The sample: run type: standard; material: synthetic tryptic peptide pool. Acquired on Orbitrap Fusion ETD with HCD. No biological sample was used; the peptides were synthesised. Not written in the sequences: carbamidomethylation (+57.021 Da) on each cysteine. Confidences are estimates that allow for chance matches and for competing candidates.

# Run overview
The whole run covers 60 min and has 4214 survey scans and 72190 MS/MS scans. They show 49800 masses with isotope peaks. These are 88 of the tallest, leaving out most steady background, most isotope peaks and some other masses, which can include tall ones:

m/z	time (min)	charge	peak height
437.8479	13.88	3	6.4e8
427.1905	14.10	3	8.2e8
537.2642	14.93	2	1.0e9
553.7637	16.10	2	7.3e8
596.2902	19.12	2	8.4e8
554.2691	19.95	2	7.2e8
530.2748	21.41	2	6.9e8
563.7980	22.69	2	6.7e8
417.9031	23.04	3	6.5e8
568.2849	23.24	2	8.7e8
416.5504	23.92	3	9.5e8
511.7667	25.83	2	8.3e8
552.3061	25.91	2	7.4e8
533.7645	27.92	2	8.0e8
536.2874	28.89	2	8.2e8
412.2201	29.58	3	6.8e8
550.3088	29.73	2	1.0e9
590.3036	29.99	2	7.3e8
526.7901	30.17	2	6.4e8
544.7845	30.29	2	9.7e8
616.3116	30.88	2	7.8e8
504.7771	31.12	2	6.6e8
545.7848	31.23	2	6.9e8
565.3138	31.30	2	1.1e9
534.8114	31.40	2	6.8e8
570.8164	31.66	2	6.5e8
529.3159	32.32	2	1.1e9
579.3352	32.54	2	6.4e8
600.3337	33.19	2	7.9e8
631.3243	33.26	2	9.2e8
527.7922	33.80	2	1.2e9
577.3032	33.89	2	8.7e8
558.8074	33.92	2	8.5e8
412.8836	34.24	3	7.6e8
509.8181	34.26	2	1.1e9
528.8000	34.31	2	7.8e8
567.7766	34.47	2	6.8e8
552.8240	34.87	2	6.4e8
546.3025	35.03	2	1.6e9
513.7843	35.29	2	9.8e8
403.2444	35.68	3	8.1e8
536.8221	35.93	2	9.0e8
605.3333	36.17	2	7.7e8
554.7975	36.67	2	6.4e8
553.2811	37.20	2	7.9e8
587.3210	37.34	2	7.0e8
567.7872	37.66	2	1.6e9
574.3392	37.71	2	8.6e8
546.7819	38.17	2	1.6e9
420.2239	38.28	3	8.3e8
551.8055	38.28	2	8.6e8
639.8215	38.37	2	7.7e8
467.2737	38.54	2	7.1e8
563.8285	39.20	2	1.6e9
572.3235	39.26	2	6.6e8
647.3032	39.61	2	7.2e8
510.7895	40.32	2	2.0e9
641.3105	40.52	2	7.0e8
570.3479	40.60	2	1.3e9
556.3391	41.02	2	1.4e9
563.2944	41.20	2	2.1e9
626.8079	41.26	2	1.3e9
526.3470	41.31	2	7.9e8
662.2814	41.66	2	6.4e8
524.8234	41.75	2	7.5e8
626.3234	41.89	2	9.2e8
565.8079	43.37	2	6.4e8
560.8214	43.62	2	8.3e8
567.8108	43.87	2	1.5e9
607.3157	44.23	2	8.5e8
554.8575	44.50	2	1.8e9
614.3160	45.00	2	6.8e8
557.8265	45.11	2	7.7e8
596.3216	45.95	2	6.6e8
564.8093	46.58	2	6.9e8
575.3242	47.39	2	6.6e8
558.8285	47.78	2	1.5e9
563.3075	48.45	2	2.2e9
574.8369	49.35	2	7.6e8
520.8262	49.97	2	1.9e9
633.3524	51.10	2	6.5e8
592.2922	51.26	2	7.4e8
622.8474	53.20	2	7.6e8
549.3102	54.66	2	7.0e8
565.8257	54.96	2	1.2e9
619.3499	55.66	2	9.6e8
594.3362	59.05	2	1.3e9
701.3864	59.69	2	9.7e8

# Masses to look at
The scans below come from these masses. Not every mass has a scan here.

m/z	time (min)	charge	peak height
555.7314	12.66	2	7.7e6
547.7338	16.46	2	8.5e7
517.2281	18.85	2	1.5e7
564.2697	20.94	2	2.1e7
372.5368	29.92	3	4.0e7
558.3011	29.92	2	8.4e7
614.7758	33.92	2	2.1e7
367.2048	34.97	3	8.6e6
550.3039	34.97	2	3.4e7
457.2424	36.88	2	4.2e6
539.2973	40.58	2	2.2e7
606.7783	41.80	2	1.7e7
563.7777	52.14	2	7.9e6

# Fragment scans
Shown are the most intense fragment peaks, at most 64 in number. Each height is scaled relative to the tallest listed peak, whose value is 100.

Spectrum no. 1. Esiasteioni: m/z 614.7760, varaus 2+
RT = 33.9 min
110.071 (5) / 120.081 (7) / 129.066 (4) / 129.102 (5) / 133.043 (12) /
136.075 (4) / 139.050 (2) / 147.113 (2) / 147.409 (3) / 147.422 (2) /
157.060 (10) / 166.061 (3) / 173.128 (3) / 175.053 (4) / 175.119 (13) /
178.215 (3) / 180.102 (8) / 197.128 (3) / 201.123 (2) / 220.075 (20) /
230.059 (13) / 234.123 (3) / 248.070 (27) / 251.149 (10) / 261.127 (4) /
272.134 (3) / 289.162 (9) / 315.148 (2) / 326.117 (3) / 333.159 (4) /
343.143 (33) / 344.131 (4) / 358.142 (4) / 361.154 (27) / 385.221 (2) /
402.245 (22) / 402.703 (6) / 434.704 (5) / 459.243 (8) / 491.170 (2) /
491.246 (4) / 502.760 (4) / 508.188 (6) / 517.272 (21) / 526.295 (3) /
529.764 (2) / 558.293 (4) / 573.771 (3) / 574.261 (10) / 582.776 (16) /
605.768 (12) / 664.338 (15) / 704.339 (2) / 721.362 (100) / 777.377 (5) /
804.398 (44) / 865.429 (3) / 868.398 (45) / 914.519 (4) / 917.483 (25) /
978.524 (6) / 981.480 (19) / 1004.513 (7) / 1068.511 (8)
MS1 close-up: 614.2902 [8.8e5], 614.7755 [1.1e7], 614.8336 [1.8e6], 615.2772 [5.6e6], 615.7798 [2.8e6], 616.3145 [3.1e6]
Candidate: CSLM[Oxidation]GFDLNR (0.99)
Annotation: 120.08 is imm F, 133.04 is a1, 173.13 is int(SL-CO), 175.12 is y1, 201.12 is int(SL), 220.08 is a2, 230.06 is b2-H2O, 248.07 is b2, 261.13 is int(LM[Oxidation]), 272.13 is y2-NH3, 289.16 is y2, 333.16 is a3, 343.14 is b3-H2O, 361.15 is b3, 385.22 is y3-NH3, 402.25 is y3, 402.70 is y7-CH4SO++, 434.70 is y7++, 459.24 is y8-CH4SO++, 491.25 is y8++, 508.19 is b4, 517.27 is y4, 582.78 is p-CH4SO++, 605.77 is p-H2O++, 664.34 is y5, 704.34 is y6-NH3, 721.36 is y6, 804.40 is y7-CH4SO, 868.40 is y7, 917.48 is y8-CH4SO, 981.48 is y8, 1004.51 is y9-CH4SO, 1068.51 is y9

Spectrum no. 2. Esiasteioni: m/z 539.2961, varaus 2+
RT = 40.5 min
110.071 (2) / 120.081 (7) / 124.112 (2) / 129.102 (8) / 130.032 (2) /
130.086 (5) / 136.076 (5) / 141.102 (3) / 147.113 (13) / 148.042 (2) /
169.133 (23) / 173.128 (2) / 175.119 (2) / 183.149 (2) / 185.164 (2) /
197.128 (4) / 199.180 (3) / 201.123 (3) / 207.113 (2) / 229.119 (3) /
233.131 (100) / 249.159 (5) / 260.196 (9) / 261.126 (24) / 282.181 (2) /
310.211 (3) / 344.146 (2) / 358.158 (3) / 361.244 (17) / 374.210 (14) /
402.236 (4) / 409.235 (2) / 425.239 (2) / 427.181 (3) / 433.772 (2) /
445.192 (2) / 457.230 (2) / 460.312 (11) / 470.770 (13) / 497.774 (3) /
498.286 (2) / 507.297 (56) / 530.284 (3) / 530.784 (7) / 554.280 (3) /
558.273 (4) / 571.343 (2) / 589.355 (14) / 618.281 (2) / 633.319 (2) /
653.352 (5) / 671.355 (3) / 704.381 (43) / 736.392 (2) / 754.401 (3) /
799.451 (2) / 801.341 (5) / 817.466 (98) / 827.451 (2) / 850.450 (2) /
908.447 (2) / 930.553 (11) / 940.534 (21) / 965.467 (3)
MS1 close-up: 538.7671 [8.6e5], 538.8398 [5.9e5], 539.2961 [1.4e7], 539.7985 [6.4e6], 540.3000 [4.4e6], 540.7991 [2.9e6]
Candidate: M[Oxidation]ILDEVTLK (0.99)
Annotation: 129.10 is y1-H2O, 130.09 is y1-NH3, 147.11 is y1, 173.13 is int(VT-CO), 197.13 is b2-CH4SO, 201.12 is int(VT), 229.12 is int(LD), 233.13 is a2, 260.20 is y2, 261.13 is b2, 310.21 is b3-CH4SO, 344.15 is int(DEV), 358.16 is int(LDE), 361.24 is y3, 374.21 is b3, 409.24 is y7++, 425.24 is b4-CH4SO, 445.19 is int(DEVT), 457.23 is int(LDEV), 460.31 is y4, 507.30 is p-CH4SO++, 530.78 is p-NH3++, 554.28 is b5-CH4SO, 571.34 is y5-H2O, 589.36 is y5, 618.28 is b5, 653.35 is b6-CH4SO, 704.38 is y6, 754.40 is b7-CH4SO, 799.45 is y7-H2O, 817.47 is y7, 930.55 is y8

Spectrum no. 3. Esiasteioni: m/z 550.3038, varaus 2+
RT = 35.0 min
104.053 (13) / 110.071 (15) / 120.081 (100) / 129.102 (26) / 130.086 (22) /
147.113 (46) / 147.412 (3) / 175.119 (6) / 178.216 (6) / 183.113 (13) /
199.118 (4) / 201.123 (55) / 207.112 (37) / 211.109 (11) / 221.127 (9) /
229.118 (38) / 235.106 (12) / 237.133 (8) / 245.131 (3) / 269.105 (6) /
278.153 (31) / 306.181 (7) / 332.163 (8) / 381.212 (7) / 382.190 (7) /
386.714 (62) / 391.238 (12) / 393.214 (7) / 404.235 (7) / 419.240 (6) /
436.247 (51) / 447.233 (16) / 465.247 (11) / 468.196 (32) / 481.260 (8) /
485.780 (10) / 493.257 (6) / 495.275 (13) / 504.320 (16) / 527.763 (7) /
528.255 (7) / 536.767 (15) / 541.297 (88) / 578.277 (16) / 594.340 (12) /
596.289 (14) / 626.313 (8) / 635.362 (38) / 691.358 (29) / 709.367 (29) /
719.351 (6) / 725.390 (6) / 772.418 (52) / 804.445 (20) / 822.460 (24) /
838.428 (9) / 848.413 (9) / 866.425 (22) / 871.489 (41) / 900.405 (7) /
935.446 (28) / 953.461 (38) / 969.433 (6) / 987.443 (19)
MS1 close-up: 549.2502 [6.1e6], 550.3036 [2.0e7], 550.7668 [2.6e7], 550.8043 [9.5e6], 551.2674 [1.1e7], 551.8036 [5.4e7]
Candidate: EVVHMLLMK (0.99)
Annotation: 104.05 is imm M, 110.07 is imm H, 129.10 is y1-H2O, 130.09 is y1-NH3, 147.11 is y1, 201.12 is a2, 211.11 is b2-H2O, 229.12 is b2, 237.13 is int(VH), 245.13 is int(ML), 269.11 is int(HM), 278.15 is y2, 382.19 is int(HML), 386.71 is y6++, 391.24 is y3, 436.25 is y7++, 447.23 is b4-H2O, 465.25 is b4, 481.26 is int(VHML), 485.78 is y8++, 495.28 is int(HMLL), 504.32 is y4, 541.30 is p-H2O++, 578.28 is b5-H2O, 596.29 is b5, 635.36 is y5, 691.36 is b6-H2O, 709.37 is b6, 772.42 is y6, 804.45 is b7-H2O, 822.46 is b7, 871.49 is y7

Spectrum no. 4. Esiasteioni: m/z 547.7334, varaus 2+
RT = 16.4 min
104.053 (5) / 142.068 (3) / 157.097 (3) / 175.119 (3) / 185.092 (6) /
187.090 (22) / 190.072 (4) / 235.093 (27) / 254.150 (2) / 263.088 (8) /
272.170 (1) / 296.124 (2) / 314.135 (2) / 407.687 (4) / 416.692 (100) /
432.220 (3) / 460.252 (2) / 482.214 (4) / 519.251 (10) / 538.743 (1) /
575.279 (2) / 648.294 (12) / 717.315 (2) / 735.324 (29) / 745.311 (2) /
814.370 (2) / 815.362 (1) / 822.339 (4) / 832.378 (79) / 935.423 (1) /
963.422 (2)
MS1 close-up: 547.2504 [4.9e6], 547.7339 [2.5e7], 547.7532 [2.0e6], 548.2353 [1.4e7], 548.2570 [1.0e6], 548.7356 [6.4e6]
Candidate: MMPSESGAER (0.99)
Annotation: 104.05 is imm M, 157.10 is int(PS-CO), 175.12 is y1, 185.09 is int(PS), 235.09 is a2, 263.09 is b2, 296.12 is int(PSE-H2O), 314.14 is int(PSE), 407.69 is y8-H2O++, 416.69 is y8++, 432.22 is y4, 482.21 is y9++, 519.25 is y5, 648.29 is y6, 717.32 is y7-H2O, 735.32 is y7, 814.37 is y8-H2O, 815.36 is y8-H2O isotope, 832.38 is y8, 963.42 is y9
Apparently also in the isolation window: GTLSCDSTPR/2 at m/z 547.25, with 272.17 is y2, 460.25 is y4, 575.28 is y5, 822.34 is b8, 935.42 is y8

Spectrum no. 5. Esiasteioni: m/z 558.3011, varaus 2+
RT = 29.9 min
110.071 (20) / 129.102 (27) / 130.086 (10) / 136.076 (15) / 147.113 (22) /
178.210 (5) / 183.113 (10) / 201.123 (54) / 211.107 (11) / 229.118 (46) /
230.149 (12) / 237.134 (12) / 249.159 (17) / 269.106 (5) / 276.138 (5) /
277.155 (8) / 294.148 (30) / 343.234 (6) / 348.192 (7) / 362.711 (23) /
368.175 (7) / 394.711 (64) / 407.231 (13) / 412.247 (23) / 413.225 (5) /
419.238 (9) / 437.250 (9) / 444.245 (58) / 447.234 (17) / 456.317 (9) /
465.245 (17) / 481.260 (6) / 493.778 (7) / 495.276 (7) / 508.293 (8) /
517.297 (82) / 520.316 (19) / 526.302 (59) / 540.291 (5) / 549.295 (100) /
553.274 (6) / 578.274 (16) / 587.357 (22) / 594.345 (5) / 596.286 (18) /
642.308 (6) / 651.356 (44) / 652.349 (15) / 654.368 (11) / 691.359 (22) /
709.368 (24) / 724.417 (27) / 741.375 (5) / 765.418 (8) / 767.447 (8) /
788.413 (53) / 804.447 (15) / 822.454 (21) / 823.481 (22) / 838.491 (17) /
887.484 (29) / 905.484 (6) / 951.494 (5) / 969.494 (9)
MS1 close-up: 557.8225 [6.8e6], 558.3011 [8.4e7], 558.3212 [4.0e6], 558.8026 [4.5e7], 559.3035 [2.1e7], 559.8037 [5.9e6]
Compared with scan 3, the neutral mass is about 15.99 Da heavier. Recurring here: scan 3's b2, b4, b5, b6, b7 and y1. Moved by the same mass: scan 3's y2 to 294.15, y3 to 407.23, y4 to 520.32, y5 to 651.36, y6 to 788.41.
Candidate: EVVHMLLM[Oxidation]K (0.99)
Annotation: 110.07 is imm H, 129.10 is y1-H2O, 130.09 is y1-NH3, 147.11 is y1, 201.12 is a2, 211.11 is b2-H2O, 229.12 is b2, 230.15 is y2-CH4SO, 237.13 is int(VH), 269.11 is int(HM), 276.14 is y2-H2O, 294.15 is y2, 343.23 is y3-CH4SO, 362.71 is y6-CH4SO++, 368.18 is int(VHM), 394.71 is y6++, 407.23 is y3, 412.25 is y7-CH4SO++, 437.25 is a4, 444.25 is y7++, 447.23 is b4-H2O, 456.32 is y4-CH4SO, 465.25 is b4, 481.26 is int(VHML), 493.78 is y8++, 495.28 is int(HMLL), 520.32 is y4, 526.30 is p-CH4SO++, 549.30 is p-H2O++, 578.27 is b5-H2O, 587.36 is y5-CH4SO, 596.29 is b5, 651.36 is y5, 652.35 is y5 isotope, 691.36 is b6-H2O, 709.37 is b6, 724.42 is y6-CH4SO, 788.41 is y6, 804.45 is b7-H2O, 822.45 is b7, 823.48 is y7-CH4SO, 887.48 is y7, 905.48 is b8-CH4SO, 969.49 is b8

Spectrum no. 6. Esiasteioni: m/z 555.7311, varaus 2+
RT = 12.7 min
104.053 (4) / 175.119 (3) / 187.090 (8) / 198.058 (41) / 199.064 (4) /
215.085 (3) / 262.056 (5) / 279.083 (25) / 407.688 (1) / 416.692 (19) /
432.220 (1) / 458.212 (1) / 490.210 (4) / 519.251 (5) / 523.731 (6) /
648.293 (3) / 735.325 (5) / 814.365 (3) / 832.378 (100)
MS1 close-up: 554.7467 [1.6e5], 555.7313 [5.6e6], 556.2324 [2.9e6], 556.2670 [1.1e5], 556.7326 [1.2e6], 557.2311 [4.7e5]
Against scan 4, this peptide measures about 16.00 Da heavier. The peaks in common include that scan's y1, y4, y5, y6, y7, y8 and y8++. Moved by the same mass, divided by the ion's charge: scan 4's b2 to 279.08, y9++ to 490.21.
Candidate: MM[Oxidation]PSESGAER (0.95)
Annotation: 104.05 is imm M, 175.12 is y1, 215.09 is b2-CH4SO, 279.08 is b2, 407.69 is y8-H2O++, 416.69 is y8++, 432.22 is y4, 458.21 is y9-CH4SO++, 490.21 is y9++, 519.25 is y5, 523.73 is p-CH4SO++, 648.29 is y6, 735.33 is y7, 814.37 is y8-H2O, 832.38 is y8

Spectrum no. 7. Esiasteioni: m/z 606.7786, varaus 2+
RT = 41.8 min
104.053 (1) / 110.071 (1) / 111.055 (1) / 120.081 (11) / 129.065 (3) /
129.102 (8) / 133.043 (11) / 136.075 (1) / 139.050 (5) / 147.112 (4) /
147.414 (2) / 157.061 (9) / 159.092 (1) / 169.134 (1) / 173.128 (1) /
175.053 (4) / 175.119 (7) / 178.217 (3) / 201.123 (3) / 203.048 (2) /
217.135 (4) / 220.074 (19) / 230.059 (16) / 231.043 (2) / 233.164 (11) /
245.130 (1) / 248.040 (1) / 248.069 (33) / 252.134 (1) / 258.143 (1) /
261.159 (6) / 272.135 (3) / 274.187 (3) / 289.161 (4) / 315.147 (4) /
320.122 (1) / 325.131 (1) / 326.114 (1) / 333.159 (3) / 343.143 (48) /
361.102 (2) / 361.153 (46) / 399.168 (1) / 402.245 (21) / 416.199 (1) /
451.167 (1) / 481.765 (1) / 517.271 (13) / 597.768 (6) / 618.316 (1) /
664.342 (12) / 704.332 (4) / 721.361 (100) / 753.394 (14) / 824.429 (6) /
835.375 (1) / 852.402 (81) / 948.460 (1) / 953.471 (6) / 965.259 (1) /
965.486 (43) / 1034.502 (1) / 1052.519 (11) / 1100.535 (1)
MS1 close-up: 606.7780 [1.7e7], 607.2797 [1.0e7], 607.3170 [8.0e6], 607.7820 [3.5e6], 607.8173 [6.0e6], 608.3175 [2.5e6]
Against scan 1, this peptide measures about 15.99 Da lighter. Shared peaks include scan 1's b2, b3, y1, y2, y3, y4, y5 and y6. Moved by the same mass: scan 1's y7 to 852.40, y8 to 965.49, y9 to 1052.52.
Candidate: CSLMGFDLNR (0.99)
Annotation: 104.05 is imm M, 120.08 is imm F, 133.04 is a1, 173.13 is int(SL-CO), 175.12 is y1, 201.12 is int(SL), 217.14 is int(LM-CO), 220.07 is a2, 230.06 is b2-H2O, 245.13 is int(LM), 248.07 is b2, 272.14 is y2-NH3, 289.16 is y2, 320.12 is int(GFD), 333.16 is a3, 343.14 is b3-H2O, 361.15 is b3, 402.25 is y3, 451.17 is int(MGFD), 517.27 is y4, 597.77 is p-H2O++, 664.34 is y5, 704.33 is y6-NH3, 721.36 is y6, 835.38 is y7-NH3, 852.40 is y7, 948.46 is y8-NH3, 965.49 is y8, 1034.50 is y9-H2O, 1052.52 is y9
Apparently also in the isolation window: LFEAPSFFQK/2 at m/z 607.32, with 147.11 is y1, 261.16 is b2, 753.39 is y6, 824.43 is y7, 953.47 is y8, 1100.54 is y9

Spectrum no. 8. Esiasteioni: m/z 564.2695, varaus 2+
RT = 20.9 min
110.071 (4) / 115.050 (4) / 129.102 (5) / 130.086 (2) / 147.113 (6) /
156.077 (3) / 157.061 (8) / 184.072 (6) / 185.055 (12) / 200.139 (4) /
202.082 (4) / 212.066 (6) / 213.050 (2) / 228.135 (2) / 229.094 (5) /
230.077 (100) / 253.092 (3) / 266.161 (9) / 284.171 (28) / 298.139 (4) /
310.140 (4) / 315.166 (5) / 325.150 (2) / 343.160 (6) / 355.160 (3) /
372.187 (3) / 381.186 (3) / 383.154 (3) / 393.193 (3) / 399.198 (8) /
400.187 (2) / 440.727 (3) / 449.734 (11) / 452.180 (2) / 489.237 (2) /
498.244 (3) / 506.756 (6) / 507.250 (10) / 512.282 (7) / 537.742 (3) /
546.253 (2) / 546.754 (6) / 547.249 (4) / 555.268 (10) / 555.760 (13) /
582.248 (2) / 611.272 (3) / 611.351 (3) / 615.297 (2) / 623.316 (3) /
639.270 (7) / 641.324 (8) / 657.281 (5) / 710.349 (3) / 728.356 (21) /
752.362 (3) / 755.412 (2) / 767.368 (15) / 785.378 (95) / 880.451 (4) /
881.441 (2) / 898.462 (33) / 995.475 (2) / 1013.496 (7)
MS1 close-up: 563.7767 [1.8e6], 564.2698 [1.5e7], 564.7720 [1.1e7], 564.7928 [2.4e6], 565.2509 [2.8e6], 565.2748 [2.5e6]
Candidate: NN[Deamidated]LGSEIDHK (0.75); N[Deamidated]NLGSEIDHK (0.20)
The fragments leave the site open.
Annotation for the leading candidate: 110.07 is imm H, 129.10 is y1-H2O, 130.09 is y1-NH3, 147.11 is y1, 202.08 is a2, 212.07 is b2-H2O, 213.05 is b2-NH3, 230.08 is b2, 253.09 is int(DH), 266.16 is y2-H2O, 284.17 is y2, 315.17 is a3, 325.15 is b3-H2O, 343.16 is b3, 381.19 is y3-H2O, 383.15 is b4-NH3, 393.19 is y7++, 399.20 is y3, 440.73 is y8-H2O++, 449.73 is y8++, 498.24 is y9-H2O++, 507.25 is y9++, 512.28 is y4, 555.27 is p-H2O++, 555.76 is p-NH3++, 623.32 is y5-H2O, 641.32 is y5, 710.35 is y6-H2O, 728.36 is y6, 767.37 is y7-H2O, 785.38 is y7, 880.45 is y8-H2O, 881.44 is y8-NH3, 898.46 is y8, 995.48 is y9-H2O, 1013.50 is y9

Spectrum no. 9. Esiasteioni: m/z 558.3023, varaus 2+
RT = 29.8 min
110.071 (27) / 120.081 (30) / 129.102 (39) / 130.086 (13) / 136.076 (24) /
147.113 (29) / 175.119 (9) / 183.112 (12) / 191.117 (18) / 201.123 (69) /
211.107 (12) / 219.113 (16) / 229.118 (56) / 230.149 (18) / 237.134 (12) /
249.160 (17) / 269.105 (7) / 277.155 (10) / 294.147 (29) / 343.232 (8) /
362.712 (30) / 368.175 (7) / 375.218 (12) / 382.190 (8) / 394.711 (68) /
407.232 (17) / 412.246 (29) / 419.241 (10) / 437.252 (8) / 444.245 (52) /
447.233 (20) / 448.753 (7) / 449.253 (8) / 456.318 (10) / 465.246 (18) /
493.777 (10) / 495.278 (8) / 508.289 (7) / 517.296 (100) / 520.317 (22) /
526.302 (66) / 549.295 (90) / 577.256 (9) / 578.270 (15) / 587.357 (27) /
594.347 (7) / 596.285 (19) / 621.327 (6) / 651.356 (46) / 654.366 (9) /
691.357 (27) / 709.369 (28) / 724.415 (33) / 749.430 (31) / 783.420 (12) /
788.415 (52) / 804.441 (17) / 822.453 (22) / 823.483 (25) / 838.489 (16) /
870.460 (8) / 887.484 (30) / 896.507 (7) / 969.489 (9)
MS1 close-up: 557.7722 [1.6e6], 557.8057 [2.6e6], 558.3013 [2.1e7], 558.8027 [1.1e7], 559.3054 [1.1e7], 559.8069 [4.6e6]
The same precursor as scan 5 and at about the same time. The peaks in common include that scan's y3, y4, y5, y6, y6++, y7, y7++ and y8++.
Candidate: EVVHMLLM[Oxidation]K (0.99)
Annotation: 110.07 is imm H, 129.10 is y1-H2O, 130.09 is y1-NH3, 147.11 is y1, 201.12 is a2, 211.11 is b2-H2O, 229.12 is b2, 230.15 is y2-CH4SO, 237.13 is int(VH), 269.11 is int(HM), 294.15 is y2, 343.23 is y3-CH4SO, 362.71 is y6-CH4SO++, 368.18 is int(VHM), 382.19 is int(HML), 394.71 is y6++, 407.23 is y3, 412.25 is y7-CH4SO++, 437.25 is a4, 444.25 is y7++, 447.23 is b4-H2O, 456.32 is y4-CH4SO, 465.25 is b4, 493.78 is y8++, 495.28 is int(HMLL), 520.32 is y4, 526.30 is p-CH4SO++, 549.30 is p-H2O++, 578.27 is b5-H2O, 587.36 is y5-CH4SO, 596.29 is b5, 651.36 is y5, 691.36 is b6-H2O, 709.37 is b6, 724.42 is y6-CH4SO, 788.42 is y6, 804.44 is b7-H2O, 822.45 is b7, 823.48 is y7-CH4SO, 870.46 is y7-NH3, 887.48 is y7, 969.49 is b8

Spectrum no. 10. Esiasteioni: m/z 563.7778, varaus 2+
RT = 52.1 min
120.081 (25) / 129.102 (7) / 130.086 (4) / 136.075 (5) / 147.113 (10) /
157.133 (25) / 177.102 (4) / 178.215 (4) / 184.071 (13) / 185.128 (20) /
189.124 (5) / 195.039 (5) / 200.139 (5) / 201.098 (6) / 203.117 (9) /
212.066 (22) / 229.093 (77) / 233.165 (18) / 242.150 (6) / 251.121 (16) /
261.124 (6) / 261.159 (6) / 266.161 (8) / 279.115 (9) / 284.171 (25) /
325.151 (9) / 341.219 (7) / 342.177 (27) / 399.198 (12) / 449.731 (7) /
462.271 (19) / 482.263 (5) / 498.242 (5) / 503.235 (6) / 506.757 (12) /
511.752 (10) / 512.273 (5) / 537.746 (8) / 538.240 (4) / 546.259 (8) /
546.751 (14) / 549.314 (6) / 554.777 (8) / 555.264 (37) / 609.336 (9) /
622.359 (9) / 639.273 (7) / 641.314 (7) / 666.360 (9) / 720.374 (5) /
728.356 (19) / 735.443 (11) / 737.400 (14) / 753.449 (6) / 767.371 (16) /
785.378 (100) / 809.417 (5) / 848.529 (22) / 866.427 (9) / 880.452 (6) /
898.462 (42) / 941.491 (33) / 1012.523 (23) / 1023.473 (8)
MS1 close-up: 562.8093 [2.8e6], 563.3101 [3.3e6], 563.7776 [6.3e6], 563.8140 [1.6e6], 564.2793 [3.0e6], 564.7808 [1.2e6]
Candidate: NNLGSEIDHK (0.99)
Annotation: 129.10 is y1-H2O, 130.09 is y1-NH3, 147.11 is y1, 201.10 is a2, 212.07 is b2-NH3, 229.09 is b2, 266.16 is y2-H2O, 284.17 is y2, 325.15 is b3-NH3, 342.18 is b3, 399.20 is b4, 449.73 is y8++, 498.24 is y9-NH3++, 506.76 is y9++, 554.78 is p-H2O++, 555.26 is p-NH3++, 728.36 is b7, 767.37 is y7-H2O, 785.38 is y7, 880.45 is y8-H2O, 898.46 is y8
Apparently also in the isolation window: LAGFQFPFAK/2 at m/z 563.31, with 185.13 is b2, 242.15 is b3, 462.27 is y4, 609.34 is y5, 737.40 is y6, 941.49 is y8, 1012.52 is y9

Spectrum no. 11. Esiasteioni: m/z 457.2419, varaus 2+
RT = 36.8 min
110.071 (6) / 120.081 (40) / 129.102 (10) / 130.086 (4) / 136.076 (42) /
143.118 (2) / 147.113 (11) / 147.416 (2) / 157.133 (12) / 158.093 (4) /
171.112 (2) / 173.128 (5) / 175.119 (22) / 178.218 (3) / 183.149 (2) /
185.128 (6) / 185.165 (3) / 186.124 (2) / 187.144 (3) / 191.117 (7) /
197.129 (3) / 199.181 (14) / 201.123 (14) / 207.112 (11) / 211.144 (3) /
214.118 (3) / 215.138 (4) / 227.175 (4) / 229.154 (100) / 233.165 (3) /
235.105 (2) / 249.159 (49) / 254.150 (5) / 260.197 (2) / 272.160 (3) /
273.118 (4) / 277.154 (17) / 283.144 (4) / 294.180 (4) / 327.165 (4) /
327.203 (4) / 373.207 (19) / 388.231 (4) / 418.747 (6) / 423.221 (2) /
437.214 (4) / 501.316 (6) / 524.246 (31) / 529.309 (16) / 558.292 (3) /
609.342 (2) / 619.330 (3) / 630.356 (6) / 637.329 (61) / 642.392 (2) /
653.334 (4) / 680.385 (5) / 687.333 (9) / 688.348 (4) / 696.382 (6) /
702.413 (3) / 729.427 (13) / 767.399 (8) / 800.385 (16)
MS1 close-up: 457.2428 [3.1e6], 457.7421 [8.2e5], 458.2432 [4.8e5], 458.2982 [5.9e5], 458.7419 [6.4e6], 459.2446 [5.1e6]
Candidate: not identified

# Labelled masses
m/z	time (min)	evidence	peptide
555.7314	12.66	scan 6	MM[Oxidation]PSESGAER
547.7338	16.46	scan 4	MMPSESGAER
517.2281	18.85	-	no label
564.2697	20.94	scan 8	NN[Deamidated]LGSEIDHK (site uncertain)
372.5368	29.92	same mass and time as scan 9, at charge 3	EVVHMLLM[Oxidation]K
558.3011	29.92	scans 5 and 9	EVVHMLLM[Oxidation]K
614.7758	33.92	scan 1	CSLM[Oxidation]GFDLNR
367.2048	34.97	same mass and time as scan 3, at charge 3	EVVHMLLMK
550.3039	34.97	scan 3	EVVHMLLMK
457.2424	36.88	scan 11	no label
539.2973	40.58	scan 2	M[Oxidation]ILDEVTLK
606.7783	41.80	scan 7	CSLMGFDLNR
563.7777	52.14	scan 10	NNLGSEIDHK